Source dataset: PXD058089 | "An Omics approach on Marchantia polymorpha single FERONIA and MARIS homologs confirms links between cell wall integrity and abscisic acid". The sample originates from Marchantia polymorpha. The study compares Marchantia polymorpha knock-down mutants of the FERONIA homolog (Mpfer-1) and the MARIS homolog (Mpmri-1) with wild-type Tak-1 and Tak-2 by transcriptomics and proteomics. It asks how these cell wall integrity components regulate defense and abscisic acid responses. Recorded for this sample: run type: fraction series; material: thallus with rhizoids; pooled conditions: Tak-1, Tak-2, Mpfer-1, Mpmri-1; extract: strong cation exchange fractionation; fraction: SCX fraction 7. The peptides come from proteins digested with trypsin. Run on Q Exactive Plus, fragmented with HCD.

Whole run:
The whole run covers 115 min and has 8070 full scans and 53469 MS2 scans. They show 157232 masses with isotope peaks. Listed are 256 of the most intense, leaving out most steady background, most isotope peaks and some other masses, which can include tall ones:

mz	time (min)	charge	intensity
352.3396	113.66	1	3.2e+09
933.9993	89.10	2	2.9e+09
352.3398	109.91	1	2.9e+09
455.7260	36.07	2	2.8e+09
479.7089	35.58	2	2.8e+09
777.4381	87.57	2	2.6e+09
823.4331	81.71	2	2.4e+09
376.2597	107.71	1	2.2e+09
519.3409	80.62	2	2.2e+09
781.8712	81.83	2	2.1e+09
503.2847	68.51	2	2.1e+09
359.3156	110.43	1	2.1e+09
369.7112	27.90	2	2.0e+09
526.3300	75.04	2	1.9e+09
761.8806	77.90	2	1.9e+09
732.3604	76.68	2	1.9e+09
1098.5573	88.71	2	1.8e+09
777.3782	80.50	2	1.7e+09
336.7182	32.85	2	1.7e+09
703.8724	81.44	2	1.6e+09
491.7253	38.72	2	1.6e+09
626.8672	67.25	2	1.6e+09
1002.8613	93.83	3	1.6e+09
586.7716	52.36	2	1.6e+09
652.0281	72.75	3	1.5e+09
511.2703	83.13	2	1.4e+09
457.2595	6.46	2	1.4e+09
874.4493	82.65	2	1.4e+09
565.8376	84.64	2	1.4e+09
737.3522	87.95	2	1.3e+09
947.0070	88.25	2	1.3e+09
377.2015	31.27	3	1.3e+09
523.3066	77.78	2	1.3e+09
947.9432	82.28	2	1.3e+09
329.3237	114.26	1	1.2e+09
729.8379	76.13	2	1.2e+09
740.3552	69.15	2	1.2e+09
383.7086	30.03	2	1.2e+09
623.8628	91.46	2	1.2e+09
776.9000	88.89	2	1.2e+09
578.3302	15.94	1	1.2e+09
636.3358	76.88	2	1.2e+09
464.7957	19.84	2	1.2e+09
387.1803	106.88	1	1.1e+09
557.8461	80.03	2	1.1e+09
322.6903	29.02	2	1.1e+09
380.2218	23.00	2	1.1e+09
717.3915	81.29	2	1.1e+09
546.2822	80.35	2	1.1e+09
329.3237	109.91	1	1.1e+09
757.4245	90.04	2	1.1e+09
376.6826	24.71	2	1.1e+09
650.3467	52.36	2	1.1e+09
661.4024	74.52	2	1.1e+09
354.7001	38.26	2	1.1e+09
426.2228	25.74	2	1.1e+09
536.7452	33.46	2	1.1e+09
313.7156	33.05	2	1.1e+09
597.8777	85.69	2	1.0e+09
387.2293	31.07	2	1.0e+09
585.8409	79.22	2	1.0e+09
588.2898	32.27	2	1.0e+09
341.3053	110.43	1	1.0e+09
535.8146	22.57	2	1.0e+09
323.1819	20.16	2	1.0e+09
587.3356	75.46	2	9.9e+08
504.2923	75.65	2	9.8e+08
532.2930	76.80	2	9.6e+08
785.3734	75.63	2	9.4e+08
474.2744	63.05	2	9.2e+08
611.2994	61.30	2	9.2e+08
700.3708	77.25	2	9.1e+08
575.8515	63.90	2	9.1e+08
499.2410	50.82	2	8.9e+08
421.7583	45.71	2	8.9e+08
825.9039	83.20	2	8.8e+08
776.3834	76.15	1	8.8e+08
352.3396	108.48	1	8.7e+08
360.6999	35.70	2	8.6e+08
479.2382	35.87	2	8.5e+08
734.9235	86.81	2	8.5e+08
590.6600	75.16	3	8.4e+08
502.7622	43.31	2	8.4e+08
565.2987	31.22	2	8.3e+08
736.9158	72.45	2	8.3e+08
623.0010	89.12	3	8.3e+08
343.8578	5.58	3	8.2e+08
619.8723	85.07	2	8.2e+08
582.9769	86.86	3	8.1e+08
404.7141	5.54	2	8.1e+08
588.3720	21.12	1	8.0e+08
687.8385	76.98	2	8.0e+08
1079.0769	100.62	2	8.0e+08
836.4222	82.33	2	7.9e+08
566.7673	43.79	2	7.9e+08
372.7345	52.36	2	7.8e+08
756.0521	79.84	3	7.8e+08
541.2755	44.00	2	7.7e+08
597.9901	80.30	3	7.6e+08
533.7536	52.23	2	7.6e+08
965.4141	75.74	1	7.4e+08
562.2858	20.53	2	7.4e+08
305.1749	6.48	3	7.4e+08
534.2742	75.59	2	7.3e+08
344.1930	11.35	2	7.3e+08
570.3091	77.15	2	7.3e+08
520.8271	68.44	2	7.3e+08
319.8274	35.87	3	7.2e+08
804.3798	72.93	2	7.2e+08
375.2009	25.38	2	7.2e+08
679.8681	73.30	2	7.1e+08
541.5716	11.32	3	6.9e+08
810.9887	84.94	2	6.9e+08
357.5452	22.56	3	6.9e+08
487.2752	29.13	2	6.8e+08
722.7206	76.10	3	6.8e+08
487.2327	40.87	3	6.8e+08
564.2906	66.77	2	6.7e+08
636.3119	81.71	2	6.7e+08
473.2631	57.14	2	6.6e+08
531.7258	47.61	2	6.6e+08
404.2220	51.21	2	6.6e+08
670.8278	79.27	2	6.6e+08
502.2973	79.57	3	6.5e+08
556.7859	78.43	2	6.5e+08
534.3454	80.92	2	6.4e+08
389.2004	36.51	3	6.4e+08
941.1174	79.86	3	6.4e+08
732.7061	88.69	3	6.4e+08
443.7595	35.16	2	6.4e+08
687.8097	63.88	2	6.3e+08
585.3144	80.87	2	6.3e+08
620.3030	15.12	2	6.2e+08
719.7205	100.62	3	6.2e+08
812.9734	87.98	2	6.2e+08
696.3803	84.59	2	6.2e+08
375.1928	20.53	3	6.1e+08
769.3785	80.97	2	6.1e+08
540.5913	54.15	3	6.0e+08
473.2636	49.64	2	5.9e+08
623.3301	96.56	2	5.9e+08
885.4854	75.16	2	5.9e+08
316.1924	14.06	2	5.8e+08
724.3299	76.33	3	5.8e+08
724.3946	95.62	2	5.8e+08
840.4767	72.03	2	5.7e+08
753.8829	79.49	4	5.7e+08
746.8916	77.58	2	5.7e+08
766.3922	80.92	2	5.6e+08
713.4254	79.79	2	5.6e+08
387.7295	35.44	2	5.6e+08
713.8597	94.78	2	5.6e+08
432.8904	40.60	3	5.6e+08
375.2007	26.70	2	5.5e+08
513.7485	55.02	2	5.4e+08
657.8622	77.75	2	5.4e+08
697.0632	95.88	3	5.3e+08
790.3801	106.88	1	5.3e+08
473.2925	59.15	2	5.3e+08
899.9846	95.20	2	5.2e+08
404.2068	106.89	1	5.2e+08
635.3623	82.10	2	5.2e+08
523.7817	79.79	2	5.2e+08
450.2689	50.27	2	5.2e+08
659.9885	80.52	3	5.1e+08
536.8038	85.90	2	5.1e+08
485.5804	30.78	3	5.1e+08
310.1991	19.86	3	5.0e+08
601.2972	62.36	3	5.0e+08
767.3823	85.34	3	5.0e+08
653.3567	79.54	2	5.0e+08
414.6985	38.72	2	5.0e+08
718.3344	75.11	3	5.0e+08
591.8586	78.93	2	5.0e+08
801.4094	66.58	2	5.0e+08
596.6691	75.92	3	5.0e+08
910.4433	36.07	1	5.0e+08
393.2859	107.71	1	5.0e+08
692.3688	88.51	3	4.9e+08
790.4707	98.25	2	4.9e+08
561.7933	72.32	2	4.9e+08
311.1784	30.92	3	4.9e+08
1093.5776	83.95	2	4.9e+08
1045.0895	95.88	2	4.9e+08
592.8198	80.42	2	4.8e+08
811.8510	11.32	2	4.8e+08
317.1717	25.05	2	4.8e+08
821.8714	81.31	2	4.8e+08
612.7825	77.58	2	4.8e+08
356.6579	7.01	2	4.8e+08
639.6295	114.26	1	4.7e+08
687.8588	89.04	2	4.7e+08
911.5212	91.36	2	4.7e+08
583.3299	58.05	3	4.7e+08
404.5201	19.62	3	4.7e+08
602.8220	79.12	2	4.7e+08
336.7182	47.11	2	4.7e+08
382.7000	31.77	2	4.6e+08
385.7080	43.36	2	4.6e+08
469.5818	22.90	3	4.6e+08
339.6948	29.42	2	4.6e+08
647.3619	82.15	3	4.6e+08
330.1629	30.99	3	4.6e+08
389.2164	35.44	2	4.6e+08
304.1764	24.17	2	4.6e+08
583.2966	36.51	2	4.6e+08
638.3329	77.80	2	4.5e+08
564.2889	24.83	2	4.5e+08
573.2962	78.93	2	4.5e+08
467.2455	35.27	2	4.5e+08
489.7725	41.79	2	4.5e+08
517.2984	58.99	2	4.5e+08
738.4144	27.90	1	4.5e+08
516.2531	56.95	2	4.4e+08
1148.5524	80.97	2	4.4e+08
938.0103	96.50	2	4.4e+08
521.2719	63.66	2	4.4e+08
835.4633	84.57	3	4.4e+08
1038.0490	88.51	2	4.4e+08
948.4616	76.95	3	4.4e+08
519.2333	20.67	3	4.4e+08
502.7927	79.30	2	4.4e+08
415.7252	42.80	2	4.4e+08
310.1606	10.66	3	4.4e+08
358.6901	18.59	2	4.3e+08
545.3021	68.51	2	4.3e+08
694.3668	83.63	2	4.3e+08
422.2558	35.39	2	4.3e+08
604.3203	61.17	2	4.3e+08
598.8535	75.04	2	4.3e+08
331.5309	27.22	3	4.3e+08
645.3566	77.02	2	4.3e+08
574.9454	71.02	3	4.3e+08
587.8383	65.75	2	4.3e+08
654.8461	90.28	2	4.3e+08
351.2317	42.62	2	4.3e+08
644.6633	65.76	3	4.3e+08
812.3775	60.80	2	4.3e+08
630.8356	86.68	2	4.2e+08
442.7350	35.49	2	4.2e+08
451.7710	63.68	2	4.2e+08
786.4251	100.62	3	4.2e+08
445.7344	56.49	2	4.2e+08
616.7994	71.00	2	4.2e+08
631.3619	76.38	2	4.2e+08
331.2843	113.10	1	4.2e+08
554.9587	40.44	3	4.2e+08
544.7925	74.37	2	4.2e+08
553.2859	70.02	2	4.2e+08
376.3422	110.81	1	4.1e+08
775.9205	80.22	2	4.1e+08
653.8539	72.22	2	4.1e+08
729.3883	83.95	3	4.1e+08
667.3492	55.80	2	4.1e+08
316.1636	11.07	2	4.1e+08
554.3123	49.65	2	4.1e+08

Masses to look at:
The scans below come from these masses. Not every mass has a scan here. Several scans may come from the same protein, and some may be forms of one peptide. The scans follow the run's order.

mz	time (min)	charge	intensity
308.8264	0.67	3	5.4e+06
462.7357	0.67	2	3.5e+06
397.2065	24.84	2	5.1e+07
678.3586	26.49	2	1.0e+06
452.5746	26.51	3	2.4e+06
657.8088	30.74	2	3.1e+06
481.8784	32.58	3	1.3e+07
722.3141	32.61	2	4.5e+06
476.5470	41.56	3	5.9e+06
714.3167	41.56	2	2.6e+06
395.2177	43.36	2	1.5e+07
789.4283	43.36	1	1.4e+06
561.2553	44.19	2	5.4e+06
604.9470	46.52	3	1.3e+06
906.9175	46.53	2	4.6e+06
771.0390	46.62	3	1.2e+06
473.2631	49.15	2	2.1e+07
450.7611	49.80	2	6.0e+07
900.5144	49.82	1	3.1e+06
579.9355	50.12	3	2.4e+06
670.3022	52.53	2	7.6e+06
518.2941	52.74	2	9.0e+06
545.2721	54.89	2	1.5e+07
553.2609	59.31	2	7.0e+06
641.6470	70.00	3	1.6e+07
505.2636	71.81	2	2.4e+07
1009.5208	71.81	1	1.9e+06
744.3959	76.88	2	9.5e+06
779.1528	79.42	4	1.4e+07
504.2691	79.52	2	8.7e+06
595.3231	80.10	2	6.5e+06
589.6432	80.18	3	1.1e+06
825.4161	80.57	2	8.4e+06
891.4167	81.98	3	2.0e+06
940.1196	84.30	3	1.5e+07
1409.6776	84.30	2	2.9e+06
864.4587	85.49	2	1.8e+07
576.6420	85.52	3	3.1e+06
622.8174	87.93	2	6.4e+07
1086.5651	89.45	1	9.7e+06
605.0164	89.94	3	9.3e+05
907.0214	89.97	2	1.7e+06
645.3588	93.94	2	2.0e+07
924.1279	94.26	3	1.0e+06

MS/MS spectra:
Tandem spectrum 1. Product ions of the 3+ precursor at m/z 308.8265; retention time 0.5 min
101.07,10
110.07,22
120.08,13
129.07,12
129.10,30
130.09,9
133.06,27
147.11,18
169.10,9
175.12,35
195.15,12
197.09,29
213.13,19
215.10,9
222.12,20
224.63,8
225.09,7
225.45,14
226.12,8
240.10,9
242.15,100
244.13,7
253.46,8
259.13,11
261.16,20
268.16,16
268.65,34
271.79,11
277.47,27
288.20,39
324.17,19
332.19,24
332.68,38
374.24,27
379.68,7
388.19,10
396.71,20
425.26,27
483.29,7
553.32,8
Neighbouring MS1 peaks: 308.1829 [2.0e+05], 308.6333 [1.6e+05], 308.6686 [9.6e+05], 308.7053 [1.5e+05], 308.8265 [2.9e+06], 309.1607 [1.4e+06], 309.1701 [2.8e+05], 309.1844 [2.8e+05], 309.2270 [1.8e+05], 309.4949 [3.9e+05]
ID: DQQQHLR [good, 90%]
What each peak is:
ion	m/z
y1	175.12
y2	288.20
y3	425.26
y3++	213.13
y4	553.32
y4-NH3++	268.65
y5-NH3++	332.68
y6-NH3++	396.71
imm(Q)	101.07
imm(H)	110.07

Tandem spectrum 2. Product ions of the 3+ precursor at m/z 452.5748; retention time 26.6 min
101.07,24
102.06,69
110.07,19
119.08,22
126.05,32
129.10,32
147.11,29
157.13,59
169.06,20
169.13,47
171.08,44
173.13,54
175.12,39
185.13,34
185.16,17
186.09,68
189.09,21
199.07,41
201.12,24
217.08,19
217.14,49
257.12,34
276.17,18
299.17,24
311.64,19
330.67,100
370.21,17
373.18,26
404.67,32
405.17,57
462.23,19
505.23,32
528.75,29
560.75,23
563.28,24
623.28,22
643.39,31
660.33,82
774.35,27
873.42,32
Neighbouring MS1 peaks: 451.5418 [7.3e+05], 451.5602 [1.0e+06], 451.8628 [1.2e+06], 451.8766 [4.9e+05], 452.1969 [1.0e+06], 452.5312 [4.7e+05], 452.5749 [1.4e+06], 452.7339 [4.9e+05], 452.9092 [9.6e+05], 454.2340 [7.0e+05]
ID: LAGQIVQM(+15.99)SQHK [good, 90%]
What each peak is:
ion	m/z
y1	147.11
y6	774.35
y7	873.42
b2	185.13
b4	370.21
y1-H2O	129.10
a2	157.13
imm(Q)	101.07
imm(H)	110.07

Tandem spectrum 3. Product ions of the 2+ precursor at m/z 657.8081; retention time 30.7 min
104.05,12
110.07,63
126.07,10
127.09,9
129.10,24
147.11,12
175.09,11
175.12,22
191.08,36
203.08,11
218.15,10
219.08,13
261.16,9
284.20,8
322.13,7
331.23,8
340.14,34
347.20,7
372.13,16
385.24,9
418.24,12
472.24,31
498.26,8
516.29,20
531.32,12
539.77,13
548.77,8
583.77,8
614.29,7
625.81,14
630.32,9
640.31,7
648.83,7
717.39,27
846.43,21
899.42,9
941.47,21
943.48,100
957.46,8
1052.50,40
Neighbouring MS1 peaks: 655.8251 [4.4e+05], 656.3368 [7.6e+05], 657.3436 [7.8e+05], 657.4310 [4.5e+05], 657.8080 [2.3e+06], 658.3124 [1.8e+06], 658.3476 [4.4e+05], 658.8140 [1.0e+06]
ID: no confident match

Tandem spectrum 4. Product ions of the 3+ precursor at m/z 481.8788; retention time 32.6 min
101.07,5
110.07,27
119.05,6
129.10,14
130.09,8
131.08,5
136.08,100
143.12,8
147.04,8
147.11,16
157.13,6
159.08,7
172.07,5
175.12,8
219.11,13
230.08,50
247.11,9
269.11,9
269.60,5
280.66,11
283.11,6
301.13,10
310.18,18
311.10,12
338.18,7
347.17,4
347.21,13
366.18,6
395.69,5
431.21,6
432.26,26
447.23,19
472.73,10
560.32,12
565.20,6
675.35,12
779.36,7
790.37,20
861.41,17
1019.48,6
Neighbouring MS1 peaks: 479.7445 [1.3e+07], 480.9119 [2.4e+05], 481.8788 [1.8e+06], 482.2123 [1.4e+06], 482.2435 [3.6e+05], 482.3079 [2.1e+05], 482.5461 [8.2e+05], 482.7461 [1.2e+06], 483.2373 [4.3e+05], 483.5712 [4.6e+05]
ID: YM(+15.99)NGTADDLHYK [firm, 99%]
What each peak is:
ion	m/z
y1	147.11
y2	310.18
y3	447.23
y4	560.32
y4++	280.66
y5	675.35
y5++	338.18
y6	790.37
y6++	395.69
y7	861.41
y7++	431.21
y9	1019.48
b2	311.10
y1-H2O	129.10
y1-NH3	130.09
y8-H2O++	472.73
b2-CH4SO	247.11
b5-H2O	565.20
a2	283.11
int GT-CO	131.08
int GT	159.08
int NG	172.07
int HY	301.13
int DLH	366.18
imm(H)	110.07
imm(Y)	136.08

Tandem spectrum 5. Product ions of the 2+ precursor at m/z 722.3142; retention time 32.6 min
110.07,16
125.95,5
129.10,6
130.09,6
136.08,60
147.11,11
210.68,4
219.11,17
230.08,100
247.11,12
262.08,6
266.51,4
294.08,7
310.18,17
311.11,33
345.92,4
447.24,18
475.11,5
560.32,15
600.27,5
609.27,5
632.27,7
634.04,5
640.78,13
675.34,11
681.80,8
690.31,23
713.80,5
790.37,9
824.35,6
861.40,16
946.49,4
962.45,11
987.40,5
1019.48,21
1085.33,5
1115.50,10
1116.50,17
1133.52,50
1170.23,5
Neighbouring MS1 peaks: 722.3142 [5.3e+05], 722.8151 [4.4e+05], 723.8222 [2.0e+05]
Same neutral mass as scan 4, in a different charge state and at about the same time. Recurring here: scan 4's y1, y2, y3, y4, y5, y6, y7 and y9.
ID: YM(+15.99)NGTADDLHYK [firm, 99%]
What each peak is:
ion	m/z
y1	147.11
y2	310.18
y3	447.24
y4	560.32
y5	675.34
y6	790.37
y7	861.40
y8	962.45
y9	1019.48
y10	1133.52
y11++	640.78
b2	311.11
y1-H2O	129.10
y1-NH3	130.09
y10-H2O	1115.50
y10-NH3	1116.50
b2-CH4SO	247.11
p-CH4SO++	690.31
p-NH3++	713.80
int M(+15.99)N	262.08
imm(H)	110.07
imm(Y)	136.08

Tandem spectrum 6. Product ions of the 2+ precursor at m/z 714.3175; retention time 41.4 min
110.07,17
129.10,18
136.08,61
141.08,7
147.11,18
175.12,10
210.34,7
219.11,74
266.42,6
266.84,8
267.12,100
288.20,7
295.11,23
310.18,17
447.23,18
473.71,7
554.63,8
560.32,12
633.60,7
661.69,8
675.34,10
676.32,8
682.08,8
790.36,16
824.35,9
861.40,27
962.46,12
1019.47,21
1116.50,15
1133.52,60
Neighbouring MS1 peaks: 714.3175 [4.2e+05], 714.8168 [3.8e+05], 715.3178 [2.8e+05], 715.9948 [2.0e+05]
Against scan 5, the neutral mass is about 15.99 Da lighter. Shared peaks include that scan's y3, y4, y5, y6, y7, y8, y9 and y10. Shifted by that mass: that scan's b2 to 295.11.
ID: YMNGTADDLHYK [firm, 99%]
What each peak is:
ion	m/z
y1	147.11
y2	310.18
y3	447.23
y4	560.32
y5	675.34
y6	790.36
y7	861.40
y8	962.46
y9	1019.47
y10	1133.52
b2	295.11
y1-H2O	129.10
y10-NH3	1116.50
a2	267.12
imm(H)	110.07
imm(Y)	136.08

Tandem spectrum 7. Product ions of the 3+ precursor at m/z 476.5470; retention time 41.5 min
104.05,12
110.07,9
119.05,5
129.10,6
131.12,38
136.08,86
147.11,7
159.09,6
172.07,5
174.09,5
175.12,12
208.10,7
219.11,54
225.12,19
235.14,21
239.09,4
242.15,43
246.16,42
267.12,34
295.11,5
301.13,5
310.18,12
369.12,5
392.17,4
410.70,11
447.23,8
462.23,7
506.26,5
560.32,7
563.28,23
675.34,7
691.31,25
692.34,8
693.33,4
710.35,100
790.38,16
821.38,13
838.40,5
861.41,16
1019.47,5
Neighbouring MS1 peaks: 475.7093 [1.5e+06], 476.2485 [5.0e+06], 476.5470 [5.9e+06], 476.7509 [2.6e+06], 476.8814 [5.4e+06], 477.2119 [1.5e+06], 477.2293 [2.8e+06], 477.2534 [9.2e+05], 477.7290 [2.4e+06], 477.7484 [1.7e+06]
The same neutral mass as scan 6, at another charge and at about the same time. Recurring here: scan 6's y1, y2, y3, y4, y5, y6, y7 and y9.
ID: YMNGTADDLHYK [firm, 99%]
What each peak is:
ion	m/z
y1	147.11
y2	310.18
y3	447.23
y4	560.32
y5	675.34
y6	790.38
y7	861.41
y9	1019.47
b2	295.11
y1-H2O	129.10
a2	267.12
imm(M)	104.05
imm(H)	110.07
imm(Y)	136.08
Probable second peptide in the scan: LQFTTDAR/2 at m/z 476.25, with y1 175.12, b2 242.15, y2 246.16, y4 462.23, y5 563.28, y6 710.35, y7 838.40

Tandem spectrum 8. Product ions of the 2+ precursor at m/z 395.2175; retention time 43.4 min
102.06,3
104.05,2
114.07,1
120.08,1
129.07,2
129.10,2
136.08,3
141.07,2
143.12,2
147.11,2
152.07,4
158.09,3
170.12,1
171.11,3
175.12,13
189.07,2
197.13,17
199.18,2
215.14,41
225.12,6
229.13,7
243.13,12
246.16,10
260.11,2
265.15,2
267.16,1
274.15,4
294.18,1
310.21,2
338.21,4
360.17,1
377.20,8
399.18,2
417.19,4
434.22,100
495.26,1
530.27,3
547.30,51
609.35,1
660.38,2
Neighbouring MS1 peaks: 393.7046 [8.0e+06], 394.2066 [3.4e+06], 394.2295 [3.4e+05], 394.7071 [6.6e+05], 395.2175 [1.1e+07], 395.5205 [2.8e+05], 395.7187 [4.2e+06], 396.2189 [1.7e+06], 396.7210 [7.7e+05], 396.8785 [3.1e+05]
ID: ELIGMAR [firm, 99%]
What each peak is:
ion	m/z
y1	175.12
y2	246.16
y3	377.20
y4	434.22
y5	547.30
y5++	274.15
y6	660.38
b2	243.13
y1-NH3	158.09
y2-NH3	229.13
y3-NH3	360.17
y4-NH3	417.19
y5-NH3	530.27
b2-H2O	225.12
b3-H2O	338.21
a1	102.06
a2	215.14
int IG-CO	143.12
int IG	171.11
int GM	189.07
int GMA	260.11
imm(M)	104.05

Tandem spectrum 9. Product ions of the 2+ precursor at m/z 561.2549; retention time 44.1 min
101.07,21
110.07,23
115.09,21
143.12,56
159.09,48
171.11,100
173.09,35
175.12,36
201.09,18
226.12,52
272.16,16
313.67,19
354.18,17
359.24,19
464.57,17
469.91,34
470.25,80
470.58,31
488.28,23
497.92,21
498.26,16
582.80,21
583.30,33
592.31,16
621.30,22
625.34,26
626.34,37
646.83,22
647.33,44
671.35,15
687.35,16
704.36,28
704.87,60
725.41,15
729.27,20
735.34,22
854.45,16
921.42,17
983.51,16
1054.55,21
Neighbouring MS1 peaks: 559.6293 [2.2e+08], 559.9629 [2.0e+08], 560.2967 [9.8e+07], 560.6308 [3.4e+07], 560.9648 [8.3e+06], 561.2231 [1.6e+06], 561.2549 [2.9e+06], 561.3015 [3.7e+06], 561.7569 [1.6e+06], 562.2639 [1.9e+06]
ID: AEWNGIM(+15.99)ER [firm, 99%]
What each peak is:
ion	m/z
y1	175.12
y5	621.30
y6	735.34
y7	921.42
b2	201.09
y6-CH4SO	671.35
a2	173.09
imm(W)	159.09

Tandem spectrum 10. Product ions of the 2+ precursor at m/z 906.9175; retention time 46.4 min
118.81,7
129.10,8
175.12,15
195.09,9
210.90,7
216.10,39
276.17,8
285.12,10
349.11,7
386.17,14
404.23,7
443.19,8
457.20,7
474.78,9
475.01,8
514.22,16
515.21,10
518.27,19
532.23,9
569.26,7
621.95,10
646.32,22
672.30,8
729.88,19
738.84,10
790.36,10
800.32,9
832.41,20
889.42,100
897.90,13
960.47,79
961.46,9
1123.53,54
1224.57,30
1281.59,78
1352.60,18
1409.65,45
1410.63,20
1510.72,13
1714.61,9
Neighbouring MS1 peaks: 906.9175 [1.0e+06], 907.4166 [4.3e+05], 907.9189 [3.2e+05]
ID: TNSTGAGTYAGWQNQTR [firm, 99%]
What each peak is:
ion	m/z
y1	175.12
y2	276.17
y3	404.23
y4	518.27
y5	646.32
y6	832.41
y7	889.42
y8	960.47
y9	1123.53
y10	1224.57
y11	1281.59
y13	1409.65
y14	1510.72
b2	216.10
b6	532.23
y15-H2O++	790.36
b3-H2O	285.12
b4-H2O	386.17
b5-H2O	443.19
b6-H2O	514.22
b6-NH3	515.21
b8-H2O	672.30
p-H2O++	897.90

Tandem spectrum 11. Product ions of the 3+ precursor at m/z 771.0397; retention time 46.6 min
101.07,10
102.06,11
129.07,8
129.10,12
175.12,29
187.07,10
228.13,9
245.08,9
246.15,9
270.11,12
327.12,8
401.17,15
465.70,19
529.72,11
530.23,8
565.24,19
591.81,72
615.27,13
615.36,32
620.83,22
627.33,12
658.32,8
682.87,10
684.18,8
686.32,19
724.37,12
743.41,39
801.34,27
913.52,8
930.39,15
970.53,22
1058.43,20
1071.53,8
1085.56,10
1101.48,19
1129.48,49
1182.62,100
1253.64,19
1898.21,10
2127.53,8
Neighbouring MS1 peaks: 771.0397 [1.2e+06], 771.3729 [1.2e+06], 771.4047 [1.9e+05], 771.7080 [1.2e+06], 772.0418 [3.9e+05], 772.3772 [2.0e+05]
ID: REGSGQADEQAPDGGLQGAQLAR [firm, 99%]
What each peak is:
ion	m/z
y1	175.12
y2	246.15
y6	615.36
y7	743.41
y9	913.52
y10	970.53
y11	1085.56
y12	1182.62
y12++	591.81
y13	1253.64
y13++	627.33
b6	615.27
b7	686.32
b8	801.34
b8++	401.17
b9	930.39
b9++	465.70
b10	1058.43
b10++	529.72
b11	1129.48
b11++	565.24
a7	658.32
a11	1101.48
int GA	129.07
int EG	187.07
int GGL	228.13
int DE	245.08
int PDG	270.11
imm(Q)	101.07
imm(E)	102.06

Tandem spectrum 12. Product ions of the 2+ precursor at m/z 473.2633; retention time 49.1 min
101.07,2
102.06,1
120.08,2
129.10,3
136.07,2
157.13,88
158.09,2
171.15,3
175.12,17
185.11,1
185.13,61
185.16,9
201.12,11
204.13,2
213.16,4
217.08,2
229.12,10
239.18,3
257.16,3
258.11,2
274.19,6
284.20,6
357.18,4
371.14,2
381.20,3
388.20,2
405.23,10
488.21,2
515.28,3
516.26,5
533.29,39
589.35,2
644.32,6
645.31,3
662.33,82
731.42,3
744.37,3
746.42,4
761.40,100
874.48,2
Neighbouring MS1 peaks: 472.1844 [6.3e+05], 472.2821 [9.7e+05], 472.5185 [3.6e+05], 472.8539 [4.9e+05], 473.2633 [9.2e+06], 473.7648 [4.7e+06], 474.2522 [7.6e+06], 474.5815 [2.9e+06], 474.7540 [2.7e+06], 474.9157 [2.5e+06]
ID: ALVEQMVR [firm, 99%]
What each peak is:
ion	m/z
y1	175.12
y2	274.19
y3	405.23
y4	533.29
y5	662.33
y6	761.40
y6++	381.20
y7	874.48
b2	185.13
b3	284.20
y1-NH3	158.09
y2-NH3	257.16
y3-NH3	388.20
y4-H2O	515.28
y4-NH3	516.26
y5-H2O	644.32
y6-NH3	744.37
a2	157.13
int LV-CO	185.16
int VE-CO	201.12
int LV	213.16
int VE	229.12
int EQ	258.11
int VEQ	357.18
int VEQM	488.21
imm(Q)	101.07
imm(E)	102.06

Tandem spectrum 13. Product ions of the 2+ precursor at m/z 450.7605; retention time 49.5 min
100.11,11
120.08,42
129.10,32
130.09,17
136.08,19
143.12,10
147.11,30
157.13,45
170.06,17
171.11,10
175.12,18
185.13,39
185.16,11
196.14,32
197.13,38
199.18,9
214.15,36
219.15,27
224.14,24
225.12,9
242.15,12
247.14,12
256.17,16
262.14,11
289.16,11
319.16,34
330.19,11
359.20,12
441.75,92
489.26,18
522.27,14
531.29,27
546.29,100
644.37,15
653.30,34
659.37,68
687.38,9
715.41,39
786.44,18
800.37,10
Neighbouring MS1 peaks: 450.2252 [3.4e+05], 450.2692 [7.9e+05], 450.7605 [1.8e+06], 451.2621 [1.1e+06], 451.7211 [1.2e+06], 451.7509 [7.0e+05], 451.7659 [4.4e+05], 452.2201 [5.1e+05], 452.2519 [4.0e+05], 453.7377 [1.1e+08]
ID: QLLGGIGDK [firm, 99%]
What each peak is:
ion	m/z
y1	147.11
y2	262.14
y3	319.16
y5	489.26
y6	546.29
y7	659.37
y7++	330.19
b2	242.15
y1-H2O	129.10
y1-NH3	130.09
b2-H2O	224.14
b2-NH3	225.12
a2	214.15
p-H2O++	441.75
int LG-CO	143.12
int LG	171.11

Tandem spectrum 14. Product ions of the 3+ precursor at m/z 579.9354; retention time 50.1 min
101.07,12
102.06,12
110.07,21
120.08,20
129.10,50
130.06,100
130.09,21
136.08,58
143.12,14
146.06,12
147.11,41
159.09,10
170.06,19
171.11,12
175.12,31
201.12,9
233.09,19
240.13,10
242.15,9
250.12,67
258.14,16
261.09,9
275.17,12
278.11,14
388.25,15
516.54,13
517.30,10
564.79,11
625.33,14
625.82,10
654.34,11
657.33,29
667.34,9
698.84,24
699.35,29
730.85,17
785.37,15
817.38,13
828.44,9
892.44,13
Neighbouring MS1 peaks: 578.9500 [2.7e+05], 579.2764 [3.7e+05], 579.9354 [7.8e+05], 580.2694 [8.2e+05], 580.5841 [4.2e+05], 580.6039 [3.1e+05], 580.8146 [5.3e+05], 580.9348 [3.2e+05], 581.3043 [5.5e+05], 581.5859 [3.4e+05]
ID: NYM(+15.99)GGAHVDM(+15.99)LELQK [firm, 99%]
What each peak is:
ion	m/z
y1	147.11
y2	275.17
y3	388.25
y4	517.30
y7	892.44
y9++	564.79
y12++	657.33
y13++	730.85
b2	278.11
y1-H2O	129.10
y1-NH3	130.09
y2-NH3	258.14
y13-CH4SO++	698.84
b2-NH3	261.09
a2	250.12
int LQ	242.15
imm(Q)	101.07
imm(E)	102.06
imm(H)	110.07
imm(Y)	136.08
y13-CH4SO++ M+1	699.35

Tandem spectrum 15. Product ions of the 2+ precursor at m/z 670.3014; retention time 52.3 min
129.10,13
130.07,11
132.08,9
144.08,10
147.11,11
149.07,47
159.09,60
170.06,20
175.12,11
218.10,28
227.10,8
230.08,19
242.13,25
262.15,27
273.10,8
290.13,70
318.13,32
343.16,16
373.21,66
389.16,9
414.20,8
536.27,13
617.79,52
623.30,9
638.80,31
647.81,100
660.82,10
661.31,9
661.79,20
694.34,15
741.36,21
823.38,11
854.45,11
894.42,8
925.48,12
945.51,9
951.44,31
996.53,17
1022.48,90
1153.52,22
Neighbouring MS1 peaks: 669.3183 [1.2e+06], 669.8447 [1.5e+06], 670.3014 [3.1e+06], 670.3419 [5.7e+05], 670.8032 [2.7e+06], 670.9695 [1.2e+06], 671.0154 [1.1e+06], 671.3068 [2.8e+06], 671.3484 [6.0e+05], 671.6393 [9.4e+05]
ID: WMAGAEASYPEK [firm, 99%]
What each peak is:
ion	m/z
y1	147.11
y3	373.21
y4	536.27
y5	623.30
y6	694.34
y7	823.38
y8	894.42
y9	951.44
y10	1022.48
y11	1153.52
b2	318.13
b3	389.16
y1-H2O	129.10
a2	290.13
p-NH3++	661.79
int PE	227.10
imm(W)	159.09
Probable second peptide in the scan: NDIAAIAHVGDSR/2 at m/z 669.84, with y1 175.12, b2 230.08, y2 262.15, b3 343.16, b4 414.20, y7 741.36, y8 854.45, y9 925.48

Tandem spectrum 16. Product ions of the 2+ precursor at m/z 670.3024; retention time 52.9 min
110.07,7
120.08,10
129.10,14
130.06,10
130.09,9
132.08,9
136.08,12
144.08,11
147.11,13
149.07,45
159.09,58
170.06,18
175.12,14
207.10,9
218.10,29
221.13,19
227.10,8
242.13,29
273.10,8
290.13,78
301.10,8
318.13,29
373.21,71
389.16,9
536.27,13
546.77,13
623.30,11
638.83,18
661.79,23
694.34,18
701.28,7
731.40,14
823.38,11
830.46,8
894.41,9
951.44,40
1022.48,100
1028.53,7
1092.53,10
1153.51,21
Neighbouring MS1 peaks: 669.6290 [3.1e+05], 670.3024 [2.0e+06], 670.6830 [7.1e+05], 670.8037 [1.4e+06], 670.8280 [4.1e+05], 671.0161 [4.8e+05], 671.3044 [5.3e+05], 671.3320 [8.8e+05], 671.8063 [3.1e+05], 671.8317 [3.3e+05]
The same precursor as scan 15. The peaks in common include that scan's y4, y5, y6, y7, y8, y9, y10 and y11.
ID: WMAGAEASYPEK [firm, 99%]
What each peak is:
ion	m/z
y1	147.11
y3	373.21
y4	536.27
y5	623.30
y6	694.34
y7	823.38
y8	894.41
y9	951.44
y10	1022.48
y11	1153.51
b2	318.13
b3	389.16
y1-H2O	129.10
y1-NH3	130.09
a2	290.13
p-NH3++	661.79
int PE	227.10
imm(Y)	136.08
imm(W)	159.09

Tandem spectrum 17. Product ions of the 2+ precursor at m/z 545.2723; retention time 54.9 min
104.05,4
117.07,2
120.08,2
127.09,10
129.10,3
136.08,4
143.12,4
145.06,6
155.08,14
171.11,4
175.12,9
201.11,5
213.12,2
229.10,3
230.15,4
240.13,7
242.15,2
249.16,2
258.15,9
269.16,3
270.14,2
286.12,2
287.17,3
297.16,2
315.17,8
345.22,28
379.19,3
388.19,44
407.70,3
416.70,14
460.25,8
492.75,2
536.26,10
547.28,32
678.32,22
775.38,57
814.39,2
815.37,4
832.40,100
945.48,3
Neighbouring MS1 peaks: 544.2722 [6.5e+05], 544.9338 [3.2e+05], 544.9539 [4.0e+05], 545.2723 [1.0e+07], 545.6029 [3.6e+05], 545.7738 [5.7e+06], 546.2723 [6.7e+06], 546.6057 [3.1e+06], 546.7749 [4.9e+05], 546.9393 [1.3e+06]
ID: SGIGPMSDGLR [firm, 99%]
What each peak is:
ion	m/z
y1	175.12
y3	345.22
y4	460.25
y5	547.28
y6	678.32
y7	775.38
y7++	388.19
y8	832.40
y8++	416.70
y9	945.48
b2	145.06
b3	258.15
b4	315.17
y7-H2O++	379.19
y8-H2O	814.39
y8-NH3	815.37
y8-H2O++	407.70
y10-H2O++	492.75
b3-H2O	240.13
b4-H2O	297.16
a2	117.07
a3	230.15
a4	287.17
p-H2O++	536.26
int GP-CO	127.09
int GI-CO	143.12
int GP	155.08
int GI	171.11
int PM-CO	201.11
int PM	229.10
int GPM	286.12
imm(M)	104.05

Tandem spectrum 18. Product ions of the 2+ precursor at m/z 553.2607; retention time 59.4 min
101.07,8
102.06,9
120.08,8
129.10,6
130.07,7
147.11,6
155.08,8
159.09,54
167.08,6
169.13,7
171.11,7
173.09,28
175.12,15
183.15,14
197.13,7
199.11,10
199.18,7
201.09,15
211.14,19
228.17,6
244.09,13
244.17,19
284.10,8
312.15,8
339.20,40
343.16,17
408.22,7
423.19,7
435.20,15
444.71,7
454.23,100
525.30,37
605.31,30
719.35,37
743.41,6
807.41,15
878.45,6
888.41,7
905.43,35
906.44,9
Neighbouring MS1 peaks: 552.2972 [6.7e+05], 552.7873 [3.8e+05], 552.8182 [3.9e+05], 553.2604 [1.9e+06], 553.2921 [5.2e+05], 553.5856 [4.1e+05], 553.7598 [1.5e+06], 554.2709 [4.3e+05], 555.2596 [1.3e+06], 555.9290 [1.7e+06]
Relative to scan 9, this peptide measures about 15.99 Da lighter. Recurring here: that scan's b2 and y1. Shifted by that mass: that scan's y5 to 605.31, y6 to 719.35, y7 to 905.43.
ID: AEWNGIMER [firm, 99%]
What each peak is:
ion	m/z
y1	175.12
y3	435.20
y5	605.31
y6	719.35
y7	905.43
b2	201.09
y7-NH3	888.41
y7-NH3++	444.71
a2	173.09
imm(E)	102.06
imm(W)	159.09

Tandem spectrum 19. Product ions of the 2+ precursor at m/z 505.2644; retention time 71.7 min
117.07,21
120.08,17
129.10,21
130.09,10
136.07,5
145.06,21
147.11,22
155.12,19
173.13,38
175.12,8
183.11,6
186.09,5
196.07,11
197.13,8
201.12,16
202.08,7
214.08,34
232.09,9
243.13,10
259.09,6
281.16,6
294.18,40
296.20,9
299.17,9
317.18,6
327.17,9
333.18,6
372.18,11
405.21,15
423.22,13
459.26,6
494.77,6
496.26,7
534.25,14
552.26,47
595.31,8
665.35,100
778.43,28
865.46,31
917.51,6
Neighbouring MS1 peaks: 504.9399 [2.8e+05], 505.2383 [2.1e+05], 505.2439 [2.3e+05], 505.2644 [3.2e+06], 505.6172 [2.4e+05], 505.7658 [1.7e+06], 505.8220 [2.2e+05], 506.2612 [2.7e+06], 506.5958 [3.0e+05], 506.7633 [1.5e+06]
ID: GSSLLEEFK [firm, 99%]
What each peak is:
ion	m/z
y1	147.11
y2	294.18
y3	423.22
y4	552.26
y5	665.35
y5++	333.18
y6	778.43
y7	865.46
b2	145.06
b3	232.09
y1-H2O	129.10
y1-NH3	130.09
y3-H2O	405.21
y4-H2O	534.25
b3-H2O	214.08
b4-H2O	327.17
a2	117.07
p-H2O++	496.26
int SL-CO	173.13
int SL-H2O	183.11
int SL	201.12
int LE	243.13
int EE	259.09
int LEE	372.18
imm(F)	120.08

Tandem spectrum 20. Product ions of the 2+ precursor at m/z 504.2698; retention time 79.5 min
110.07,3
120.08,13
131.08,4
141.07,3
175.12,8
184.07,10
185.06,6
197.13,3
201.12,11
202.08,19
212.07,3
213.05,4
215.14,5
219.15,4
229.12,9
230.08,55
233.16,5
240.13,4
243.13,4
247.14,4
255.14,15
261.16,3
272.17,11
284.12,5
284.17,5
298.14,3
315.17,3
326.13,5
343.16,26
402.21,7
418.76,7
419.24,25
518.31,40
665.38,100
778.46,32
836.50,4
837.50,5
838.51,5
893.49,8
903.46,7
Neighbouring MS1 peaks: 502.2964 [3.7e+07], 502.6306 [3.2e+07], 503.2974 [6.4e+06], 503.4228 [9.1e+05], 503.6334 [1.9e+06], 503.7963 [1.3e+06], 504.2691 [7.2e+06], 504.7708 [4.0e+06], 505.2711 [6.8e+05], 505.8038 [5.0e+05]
ID: NDIFVFPR [firm, 99%]
What each peak is:
ion	m/z
y1	175.12
y2	272.17
y3	419.24
y4	518.31
y5	665.38
y6	778.46
y7	893.49
b2	230.08
b3	343.16
y2-NH3	255.14
y3-NH3	402.21
b2-H2O	212.07
b2-NH3	213.05
b3-NH3	326.13
a2	202.08
a3	315.17
int DI-CO	201.12
int FV-CO	219.15
int DI	229.12
int IF-CO	233.16
int FV	247.14
int IF	261.16
imm(F)	120.08

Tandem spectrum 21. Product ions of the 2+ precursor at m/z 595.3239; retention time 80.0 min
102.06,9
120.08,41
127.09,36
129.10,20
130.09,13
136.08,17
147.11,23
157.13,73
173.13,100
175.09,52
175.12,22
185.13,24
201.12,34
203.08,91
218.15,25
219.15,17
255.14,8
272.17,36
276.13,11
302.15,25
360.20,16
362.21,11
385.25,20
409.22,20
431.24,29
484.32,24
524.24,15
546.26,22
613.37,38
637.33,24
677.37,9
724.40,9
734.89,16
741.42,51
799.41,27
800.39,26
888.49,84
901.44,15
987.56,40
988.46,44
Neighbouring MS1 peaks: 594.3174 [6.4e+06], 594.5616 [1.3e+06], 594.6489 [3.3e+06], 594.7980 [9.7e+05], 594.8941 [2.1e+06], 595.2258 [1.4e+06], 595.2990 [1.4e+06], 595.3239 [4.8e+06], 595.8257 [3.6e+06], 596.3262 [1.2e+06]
ID: AMVFQEVLPR [firm, 99%]
What each peak is:
ion	m/z
y1	175.12
y2	272.17
y3	385.25
y4	484.32
y5	613.37
y6	741.42
y7	888.49
y8	987.56
b2	203.08
b3	302.15
y2-NH3	255.14
y6-NH3	724.40
y6-H2O++	362.21
b8-NH3	901.44
a2	175.09
int FQ	276.13
imm(E)	102.06
imm(F)	120.08

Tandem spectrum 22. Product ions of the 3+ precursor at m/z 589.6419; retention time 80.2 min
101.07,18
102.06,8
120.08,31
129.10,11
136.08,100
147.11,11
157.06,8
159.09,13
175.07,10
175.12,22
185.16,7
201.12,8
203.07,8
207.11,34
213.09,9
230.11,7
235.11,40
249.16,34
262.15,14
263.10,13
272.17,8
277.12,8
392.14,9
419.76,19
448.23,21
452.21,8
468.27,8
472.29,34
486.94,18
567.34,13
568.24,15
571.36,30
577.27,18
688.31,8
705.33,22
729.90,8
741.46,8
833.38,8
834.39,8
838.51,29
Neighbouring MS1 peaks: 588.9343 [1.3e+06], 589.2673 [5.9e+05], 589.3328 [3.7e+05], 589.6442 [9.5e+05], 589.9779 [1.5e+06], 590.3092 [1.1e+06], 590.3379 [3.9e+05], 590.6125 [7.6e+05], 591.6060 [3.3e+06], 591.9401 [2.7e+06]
ID: AYASFSSTNPGLVSLPR [good, 90%]
What each peak is:
ion	m/z
y1	175.12
y2	272.17
y4	472.29
y5	571.36
y7	741.46
y8	838.51
y8++	419.76
b2	235.11
y9-NH3++	468.27
a2	207.11
int SS-H2O	157.06
int SS	175.07
int SL	201.12
imm(F)	120.08
imm(Y)	136.08

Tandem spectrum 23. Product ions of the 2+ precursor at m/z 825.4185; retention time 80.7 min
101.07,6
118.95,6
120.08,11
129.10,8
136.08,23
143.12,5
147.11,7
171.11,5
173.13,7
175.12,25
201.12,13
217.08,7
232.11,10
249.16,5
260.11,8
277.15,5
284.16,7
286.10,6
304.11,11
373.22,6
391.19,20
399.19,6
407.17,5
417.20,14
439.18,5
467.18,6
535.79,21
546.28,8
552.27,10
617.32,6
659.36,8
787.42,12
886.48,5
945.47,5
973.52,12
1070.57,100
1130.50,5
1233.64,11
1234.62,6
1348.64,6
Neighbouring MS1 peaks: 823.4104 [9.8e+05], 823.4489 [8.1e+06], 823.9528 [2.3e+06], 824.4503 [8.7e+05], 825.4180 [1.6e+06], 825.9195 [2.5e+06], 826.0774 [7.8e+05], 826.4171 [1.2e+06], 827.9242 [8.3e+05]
ID: LSTDYPSVQLNAWR [firm, 99%]
What each peak is:
ion	m/z
y1	175.12
y4	546.28
y5	659.36
y6	787.42
y7	886.48
y8	973.52
y9	1070.57
y9++	535.79
y10	1233.64
y10++	617.32
b2	201.12
b4	417.20
b3-H2O	284.16
b4-H2O	399.19
a2	173.13
int TD	217.08
int STD-H2O	286.10
int STD	304.11
int STDY	467.18
imm(Q)	101.07
imm(Y)	136.08

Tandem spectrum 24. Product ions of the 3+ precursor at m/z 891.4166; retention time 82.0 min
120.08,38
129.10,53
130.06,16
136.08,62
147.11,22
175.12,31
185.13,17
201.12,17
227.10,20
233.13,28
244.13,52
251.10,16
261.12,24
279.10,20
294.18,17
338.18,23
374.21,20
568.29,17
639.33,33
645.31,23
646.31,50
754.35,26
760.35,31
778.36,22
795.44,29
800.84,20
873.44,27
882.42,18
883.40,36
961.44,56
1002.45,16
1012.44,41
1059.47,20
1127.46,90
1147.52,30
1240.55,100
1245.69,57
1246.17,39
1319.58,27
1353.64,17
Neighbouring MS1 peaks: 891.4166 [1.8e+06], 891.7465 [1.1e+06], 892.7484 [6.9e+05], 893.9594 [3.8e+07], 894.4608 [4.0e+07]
ID: ASDKPLTEC(+57.02)GPYILDEEDAMVYR [firm, 99%]
What each peak is:
ion	m/z
y1	175.12
y2	338.18
y4	568.29
y5	639.33
y6	754.35
y7	883.40
y8	1012.44
y9	1127.46
y10	1240.55
y11	1353.64
b9	1002.45
b10	1059.47
b12	1319.58
int PY-CO	233.13
int DK	244.13
int PY	261.12
int PYI	374.21
imm(Y)	136.08

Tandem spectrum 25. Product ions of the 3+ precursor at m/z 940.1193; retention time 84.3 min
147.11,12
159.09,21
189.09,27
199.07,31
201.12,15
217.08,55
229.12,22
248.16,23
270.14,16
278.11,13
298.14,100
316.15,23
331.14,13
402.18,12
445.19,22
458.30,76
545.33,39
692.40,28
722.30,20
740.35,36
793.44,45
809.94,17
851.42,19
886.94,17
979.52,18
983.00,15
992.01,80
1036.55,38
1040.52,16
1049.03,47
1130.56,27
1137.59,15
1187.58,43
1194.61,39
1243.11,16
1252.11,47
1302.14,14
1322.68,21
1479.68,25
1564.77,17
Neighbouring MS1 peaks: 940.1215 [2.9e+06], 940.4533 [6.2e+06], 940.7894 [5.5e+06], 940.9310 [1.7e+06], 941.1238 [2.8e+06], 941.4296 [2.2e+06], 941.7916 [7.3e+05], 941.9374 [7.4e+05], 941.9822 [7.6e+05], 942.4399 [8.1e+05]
ID: DTVENYNPIAHGGQGAGTGWTFSPLTK [firm, 99%]
What each peak is:
ion	m/z
y1	147.11
y2	248.16
y4	458.30
y5	545.33
y6	692.40
y7	793.44
y8	979.52
y9	1036.55
y10	1137.59
y11	1194.61
y13	1322.68
y16	1564.77
y17++	851.42
y18++	886.94
y20++	992.01
y21++	1049.03
y22++	1130.56
y23++	1187.58
y24++	1252.11
b2	217.08
b3	316.15
b4	445.19
b6	722.30
y20-H2O++	983.00
y21-NH3++	1040.52
y24-H2O++	1243.11
b2-H2O	199.07
b3-H2O	298.14
a2	189.09
int TV	201.12
int VE	229.12
int NY	278.11
int GTGW	402.18
imm(W)	159.09

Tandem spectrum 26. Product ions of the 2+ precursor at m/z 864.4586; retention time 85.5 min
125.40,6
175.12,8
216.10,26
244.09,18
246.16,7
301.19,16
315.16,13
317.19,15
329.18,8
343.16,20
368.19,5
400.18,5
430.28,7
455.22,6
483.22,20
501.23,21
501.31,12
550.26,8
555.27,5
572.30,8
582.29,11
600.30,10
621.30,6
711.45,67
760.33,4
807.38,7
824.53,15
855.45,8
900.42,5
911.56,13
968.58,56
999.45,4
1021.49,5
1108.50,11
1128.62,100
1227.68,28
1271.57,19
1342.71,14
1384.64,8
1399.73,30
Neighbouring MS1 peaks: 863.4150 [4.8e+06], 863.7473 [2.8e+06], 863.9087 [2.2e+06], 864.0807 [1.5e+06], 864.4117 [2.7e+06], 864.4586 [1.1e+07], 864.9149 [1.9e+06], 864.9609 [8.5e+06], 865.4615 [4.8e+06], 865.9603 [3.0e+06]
ID: TGGLGDVC(+57.02)GSLPIALAAR [firm, 99%]
What each peak is:
ion	m/z
y1	175.12
y2	246.16
y3	317.19
y4	430.28
y5	501.31
y7	711.45
y8	824.53
y9	911.56
y10	968.58
y11	1128.62
y12	1227.68
y13	1342.71
y14	1399.73
b3	216.10
b4	329.18
b6	501.23
b7	600.30
b8	760.33
b5-H2O	368.19
b6-H2O	483.22
b7-H2O	582.29
b11-H2O	999.45
a4	301.19
a7	572.30
p-H2O++	855.45
Probable second peptide in the scan: GADVIYSDVWASMGQK/2 at m/z 863.91, with b3 244.09, b4 343.16, y5 550.26, y6 621.30, y7 807.38, y10 1108.50, y11 1271.57, y12 1384.64

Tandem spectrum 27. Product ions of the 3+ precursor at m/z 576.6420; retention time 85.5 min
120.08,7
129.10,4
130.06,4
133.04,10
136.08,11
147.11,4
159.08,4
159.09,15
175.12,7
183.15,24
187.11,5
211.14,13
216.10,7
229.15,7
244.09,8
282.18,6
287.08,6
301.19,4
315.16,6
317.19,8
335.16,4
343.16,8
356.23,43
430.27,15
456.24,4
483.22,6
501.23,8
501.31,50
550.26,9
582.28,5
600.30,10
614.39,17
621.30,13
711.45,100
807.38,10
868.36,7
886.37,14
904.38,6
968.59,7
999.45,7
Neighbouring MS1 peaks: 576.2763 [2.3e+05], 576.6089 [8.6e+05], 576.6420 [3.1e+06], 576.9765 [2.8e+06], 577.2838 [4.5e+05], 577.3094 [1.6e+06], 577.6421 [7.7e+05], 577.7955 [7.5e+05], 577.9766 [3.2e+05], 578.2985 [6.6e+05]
The same neutral mass as scan 26, in a different charge state and at about the same time. Shared peaks include scan 26's b6, b7, y1, y3, y4, y5, y7 and y10.
ID: TGGLGDVC(+57.02)GSLPIALAAR [firm, 99%]
What each peak is:
ion	m/z
y1	175.12
y3	317.19
y4	430.27
y5	501.31
y6	614.39
y7	711.45
y7++	356.23
y10	968.59
b2	159.08
b3	216.10
b6	501.23
b7	600.30
b10	904.38
b6-H2O	483.22
b7-H2O	582.28
b10-H2O	886.37
b11-H2O	999.45
int LP-CO	183.15
int LP	211.14
int PIA	282.18
imm(C(cam))	133.04
Probable second peptide in the scan: GADVIYSDVWASMGQK/3 at m/z 576.28, with y1 147.11, b3 244.09, b4 343.16, b5 456.24, y5 550.26, y6 621.30, y7 807.38

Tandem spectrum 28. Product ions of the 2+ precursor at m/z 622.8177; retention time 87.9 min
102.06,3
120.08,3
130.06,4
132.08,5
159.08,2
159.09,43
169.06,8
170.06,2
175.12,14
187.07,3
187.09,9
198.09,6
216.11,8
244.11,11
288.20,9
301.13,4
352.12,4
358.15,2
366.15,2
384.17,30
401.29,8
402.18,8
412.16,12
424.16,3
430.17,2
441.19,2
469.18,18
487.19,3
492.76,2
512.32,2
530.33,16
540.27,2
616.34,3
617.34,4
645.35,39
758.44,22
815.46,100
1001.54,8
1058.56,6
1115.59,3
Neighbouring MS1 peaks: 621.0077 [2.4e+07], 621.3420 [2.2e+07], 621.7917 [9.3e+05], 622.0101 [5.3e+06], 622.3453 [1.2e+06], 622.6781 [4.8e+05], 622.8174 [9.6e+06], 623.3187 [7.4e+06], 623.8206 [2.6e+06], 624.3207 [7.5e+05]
ID: EGGWGLDELLR [firm, 99%]
What each peak is:
ion	m/z
y1	175.12
y2	288.20
y3	401.29
y4	530.33
y5	645.35
y6	758.44
y7	815.46
y8	1001.54
y9	1058.56
y10	1115.59
b2	187.07
b4	430.17
b5	487.19
y4-H2O	512.32
y8-NH3++	492.76
b2-H2O	169.06
b4-H2O	412.16
b5-H2O	469.18
a1	102.06
a2	159.08
a4	402.18
int GGW	301.13
imm(W)	159.09

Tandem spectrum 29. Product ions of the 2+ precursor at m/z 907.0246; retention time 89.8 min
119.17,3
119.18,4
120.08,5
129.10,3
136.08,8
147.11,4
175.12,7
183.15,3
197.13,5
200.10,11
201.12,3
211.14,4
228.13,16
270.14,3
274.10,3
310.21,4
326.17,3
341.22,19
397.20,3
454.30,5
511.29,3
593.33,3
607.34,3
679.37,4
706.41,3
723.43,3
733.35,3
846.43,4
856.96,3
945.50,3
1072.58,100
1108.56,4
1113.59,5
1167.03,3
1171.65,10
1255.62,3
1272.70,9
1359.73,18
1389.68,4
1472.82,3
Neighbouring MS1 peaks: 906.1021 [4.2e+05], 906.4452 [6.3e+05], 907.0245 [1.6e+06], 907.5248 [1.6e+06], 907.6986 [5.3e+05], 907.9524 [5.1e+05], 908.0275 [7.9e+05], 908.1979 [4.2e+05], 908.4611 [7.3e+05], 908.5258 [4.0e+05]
ID: LNLLSTVPANAGQFVIR [good, 90%]
What each peak is:
ion	m/z
y1	175.12
y10	1072.58
y11	1171.65
y12	1272.70
y13	1359.73
y14	1472.82
b2	228.13
b3	341.22
b4	454.30
b7-H2O	723.43
int VP	197.13
int LS	201.12
imm(F)	120.08

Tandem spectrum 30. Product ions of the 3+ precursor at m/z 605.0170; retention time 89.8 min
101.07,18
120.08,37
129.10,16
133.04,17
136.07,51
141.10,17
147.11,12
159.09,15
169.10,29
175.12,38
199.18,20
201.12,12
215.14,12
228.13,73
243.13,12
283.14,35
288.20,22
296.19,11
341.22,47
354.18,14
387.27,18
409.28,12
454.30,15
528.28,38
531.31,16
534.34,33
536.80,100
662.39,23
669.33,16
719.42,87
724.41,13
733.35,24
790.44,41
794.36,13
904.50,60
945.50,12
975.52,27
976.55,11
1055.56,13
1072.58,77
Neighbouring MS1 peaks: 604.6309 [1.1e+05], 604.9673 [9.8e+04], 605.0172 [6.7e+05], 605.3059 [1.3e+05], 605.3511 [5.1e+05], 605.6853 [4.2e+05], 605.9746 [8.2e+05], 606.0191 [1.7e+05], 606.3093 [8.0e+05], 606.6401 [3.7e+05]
The same neutral mass as scan 29, in a different charge state and at about the same time. The peaks in common include scan 29's b2, b3, b4, y1 and y10.
ID: LNLLSTVPANAGQFVIR [firm, 99%]
What each peak is:
ion	m/z
y1	175.12
y2	288.20
y3	387.27
y4	534.34
y5	662.39
y6	719.42
y8	904.50
y10	1072.58
y10++	536.80
b2	228.13
b3	341.22
b4	454.30
y10-NH3	1055.56
y10-NH3++	528.28
int PA-CO	141.10
int PA	169.10
int LS	201.12
int PAN	283.14
int PANA	354.18
imm(Q)	101.07
imm(F)	120.08

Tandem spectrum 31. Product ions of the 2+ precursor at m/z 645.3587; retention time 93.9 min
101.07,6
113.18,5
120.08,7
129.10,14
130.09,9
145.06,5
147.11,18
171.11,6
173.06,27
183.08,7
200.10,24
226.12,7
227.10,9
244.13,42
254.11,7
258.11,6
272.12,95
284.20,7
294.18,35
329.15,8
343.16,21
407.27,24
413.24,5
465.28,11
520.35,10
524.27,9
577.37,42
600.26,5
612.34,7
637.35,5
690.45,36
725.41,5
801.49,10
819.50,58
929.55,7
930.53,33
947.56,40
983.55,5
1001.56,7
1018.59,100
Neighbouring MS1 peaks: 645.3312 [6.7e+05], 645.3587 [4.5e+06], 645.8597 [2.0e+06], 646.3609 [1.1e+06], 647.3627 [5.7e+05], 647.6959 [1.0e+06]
ID: DGVAQELGLLFK [firm, 99%]
What each peak is:
ion	m/z
y1	147.11
y2	294.18
y3	407.27
y4	520.35
y5	577.37
y6	690.45
y7	819.50
y8	947.56
y9	1018.59
b2	173.06
b3	272.12
b4	343.16
b6	600.26
y1-H2O	129.10
y1-NH3	130.09
y7-H2O	801.49
y8-H2O	929.55
y8-NH3	930.53
y8-H2O++	465.28
y9-NH3	1001.56
b3-H2O	254.11
a2	145.06
a3	244.13
int VA	171.11
int AQ	200.10
int QE	258.11
int LGL	284.20
int AQE	329.15
int ELGL	413.24
imm(Q)	101.07
imm(F)	120.08

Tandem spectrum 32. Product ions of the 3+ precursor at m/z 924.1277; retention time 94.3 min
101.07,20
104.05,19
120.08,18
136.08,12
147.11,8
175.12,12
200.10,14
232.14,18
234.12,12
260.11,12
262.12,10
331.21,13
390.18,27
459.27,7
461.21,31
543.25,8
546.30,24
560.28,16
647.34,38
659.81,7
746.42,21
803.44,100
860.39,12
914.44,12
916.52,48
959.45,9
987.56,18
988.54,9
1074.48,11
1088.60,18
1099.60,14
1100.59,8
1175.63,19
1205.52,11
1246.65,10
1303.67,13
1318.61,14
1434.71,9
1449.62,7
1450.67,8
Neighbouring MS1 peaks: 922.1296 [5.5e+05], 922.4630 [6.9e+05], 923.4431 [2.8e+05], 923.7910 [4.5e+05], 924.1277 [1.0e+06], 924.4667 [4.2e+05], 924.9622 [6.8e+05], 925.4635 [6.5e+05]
ID: NFQAVDGQVDMLM(+15.99)QSTALGVTSQVGR selected as M+2 [good, 90%]
What each peak is:
ion	m/z
y1	175.12
y2	232.14
y3	331.21
y4	459.27
y5	546.30
y6	647.34
y7	746.42
y8	803.44
y9	916.52
y10	987.56
y11	1088.60
y12	1175.63
b2	262.12
b3	390.18
b4	461.21
b5	560.28
b8	860.39
b9	959.45
b10	1074.48
b11	1205.52
b12	1318.61
b5-NH3	543.25
a2	234.12
int QA	200.10
imm(Q)	101.07
imm(M)	104.05
imm(F)	120.08

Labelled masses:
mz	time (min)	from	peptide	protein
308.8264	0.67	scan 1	DQQQHLR	PUM-HD domain-containing protein (A0AAF6C0G2)
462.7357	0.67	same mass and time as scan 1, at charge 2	DQQQHLR	PUM-HD domain-containing protein (A0AAF6C0G2)
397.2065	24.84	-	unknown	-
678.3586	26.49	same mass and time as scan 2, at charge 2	LAGQIVQM(+15.99)SQHK	PUM-HD domain-containing protein (A0AAF6C0G2)
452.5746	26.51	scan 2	LAGQIVQM(+15.99)SQHK	PUM-HD domain-containing protein (A0AAF6C0G2)
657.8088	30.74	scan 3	unknown	-
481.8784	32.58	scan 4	YM(+15.99)NGTADDLHYK	starch synthase (A0AAF6B4N0)
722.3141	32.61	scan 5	YM(+15.99)NGTADDLHYK	starch synthase (A0AAF6B4N0)
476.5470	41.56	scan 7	YMNGTADDLHYK	starch synthase (A0AAF6B4N0)
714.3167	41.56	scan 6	YMNGTADDLHYK	starch synthase (A0AAF6B4N0)
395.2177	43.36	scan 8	ELIGMAR	N-acetyltransferase domain-containing protein (A0AAF6BL21)
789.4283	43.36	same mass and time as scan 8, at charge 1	ELIGMAR	N-acetyltransferase domain-containing protein (A0AAF6BL21)
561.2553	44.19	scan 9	AEWNGIM(+15.99)ER	starch synthase (A0AAF6B4N0)
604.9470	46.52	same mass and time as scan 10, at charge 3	TNSTGAGTYAGWQNQTR	PUM-HD domain-containing protein (A0AAF6C0G2)
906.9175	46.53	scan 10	TNSTGAGTYAGWQNQTR	PUM-HD domain-containing protein (A0AAF6C0G2)
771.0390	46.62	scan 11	REGSGQADEQAPDGGLQGAQLAR	starch synthase (A0AAF6B4N0)
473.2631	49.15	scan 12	ALVEQMVR	N-acetyltransferase domain-containing protein (A0AAF6BL21)
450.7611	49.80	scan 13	QLLGGIGDK	PUM-HD domain-containing protein (A0AAF6C0G2)
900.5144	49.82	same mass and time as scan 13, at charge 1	QLLGGIGDK	PUM-HD domain-containing protein (A0AAF6C0G2)
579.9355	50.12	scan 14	NYM(+15.99)GGAHVDM(+15.99)LELQK	PUM-HD domain-containing protein (A0AAF6C0G2)
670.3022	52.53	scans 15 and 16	WMAGAEASYPEK	starch synthase (A0AAF6B4N0)
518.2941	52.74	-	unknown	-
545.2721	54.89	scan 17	SGIGPMSDGLR	PUM-HD domain-containing protein (A0AAF6C0G2)
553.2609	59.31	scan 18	AEWNGIMER	starch synthase (A0AAF6B4N0)
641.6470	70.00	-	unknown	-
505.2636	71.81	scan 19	GSSLLEEFK	PUM-HD domain-containing protein (A0AAF6C0G2)
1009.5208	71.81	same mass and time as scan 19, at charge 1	GSSLLEEFK	PUM-HD domain-containing protein (A0AAF6C0G2)
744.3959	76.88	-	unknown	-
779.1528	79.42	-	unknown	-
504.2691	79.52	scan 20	NDIFVFPR	Germin-like protein (A0A176WRP9)
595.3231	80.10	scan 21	AMVFQEVLPR	PUM-HD domain-containing protein (A0AAF6C0G2)
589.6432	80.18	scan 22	AYASFSSTNPGLVSLPR	Germin-like protein (A0A176WRP9)
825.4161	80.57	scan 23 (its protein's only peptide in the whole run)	LSTDYPSVQLNAWR	Peroxisomal membrane protein PMP22 (A0A176VFB4) (rests on one peptide)
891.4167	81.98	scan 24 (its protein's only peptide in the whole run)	ASDKPLTEC(+57.02)GPYILDEEDAMVYR	AB hydrolase-1 domain-containing protein (A0A176VK77) (rests on one peptide)
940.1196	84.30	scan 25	DTVENYNPIAHGGQGAGTGWTFSPLTK	starch synthase (A0AAF6B4N0)
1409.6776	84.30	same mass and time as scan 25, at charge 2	DTVENYNPIAHGGQGAGTGWTFSPLTK	starch synthase (A0AAF6B4N0)
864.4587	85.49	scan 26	TGGLGDVC(+57.02)GSLPIALAAR	starch synthase (A0AAF6B4N0)
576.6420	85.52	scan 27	TGGLGDVC(+57.02)GSLPIALAAR	starch synthase (A0AAF6B4N0)
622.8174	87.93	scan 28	EGGWGLDELLR	starch synthase (A0AAF6B4N0)
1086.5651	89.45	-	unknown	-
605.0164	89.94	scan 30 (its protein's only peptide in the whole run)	LNLLSTVPANAGQFVIR	PPC domain-containing protein (A0A176WM96) (rests on one peptide)
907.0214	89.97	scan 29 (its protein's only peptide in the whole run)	LNLLSTVPANAGQFVIR	PPC domain-containing protein (A0A176WM96) (rests on one peptide)
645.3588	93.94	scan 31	DGVAQELGLLFK	PUM-HD domain-containing protein (A0AAF6C0G2)
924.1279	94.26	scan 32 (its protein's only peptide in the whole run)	NFQAVDGQVDMLM(+15.99)QSTALGVTSQVGR selected as M+2	PPC domain-containing protein (A0A176WM96) (rests on one peptide)

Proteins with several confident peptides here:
- Scans 1, 2, 10, 13, 14, 17, 19, 21 and 31: 9 peptides of PUM-HD domain-containing protein (Mp_7g16700, A0AAF6C0G2). These scans cover residues 17-27, 41-52, 165-173, 400-406, 640-654, 743-759, 768-776, 818-827 and 1005-1016 of its 1127 residues.
- Scans 4, 5, 6, 7, 9, 11, 15, 16, 18, 25, 26, 27 and 28: 7 peptides of starch synthase (Mp_3g25350, A0AAF6B4N0). These scans cover residues 130-152, 181-198, 209-220, 415-425, 527-538, 593-619 and 638-646 of its 675 residues.
- Scans 8 and 12: 2 peptides of N-acetyltransferase domain-containing protein (Mp_5g22230, A0AAF6BL21). These scans cover residues 177-183 and 211-218 of its 262 residues.
- Scans 20 and 22: 2 peptides of Germin-like protein (AXG93_651s1040, A0A176WRP9). These scans cover residues 136-143 and 159-175 of its 255 residues.
- Scans 29, 30 and 32: 2 peptides of PPC domain-containing protein (AXG93_4587s1010, A0A176WM96). These scans cover residues 58-100 of its 248 residues.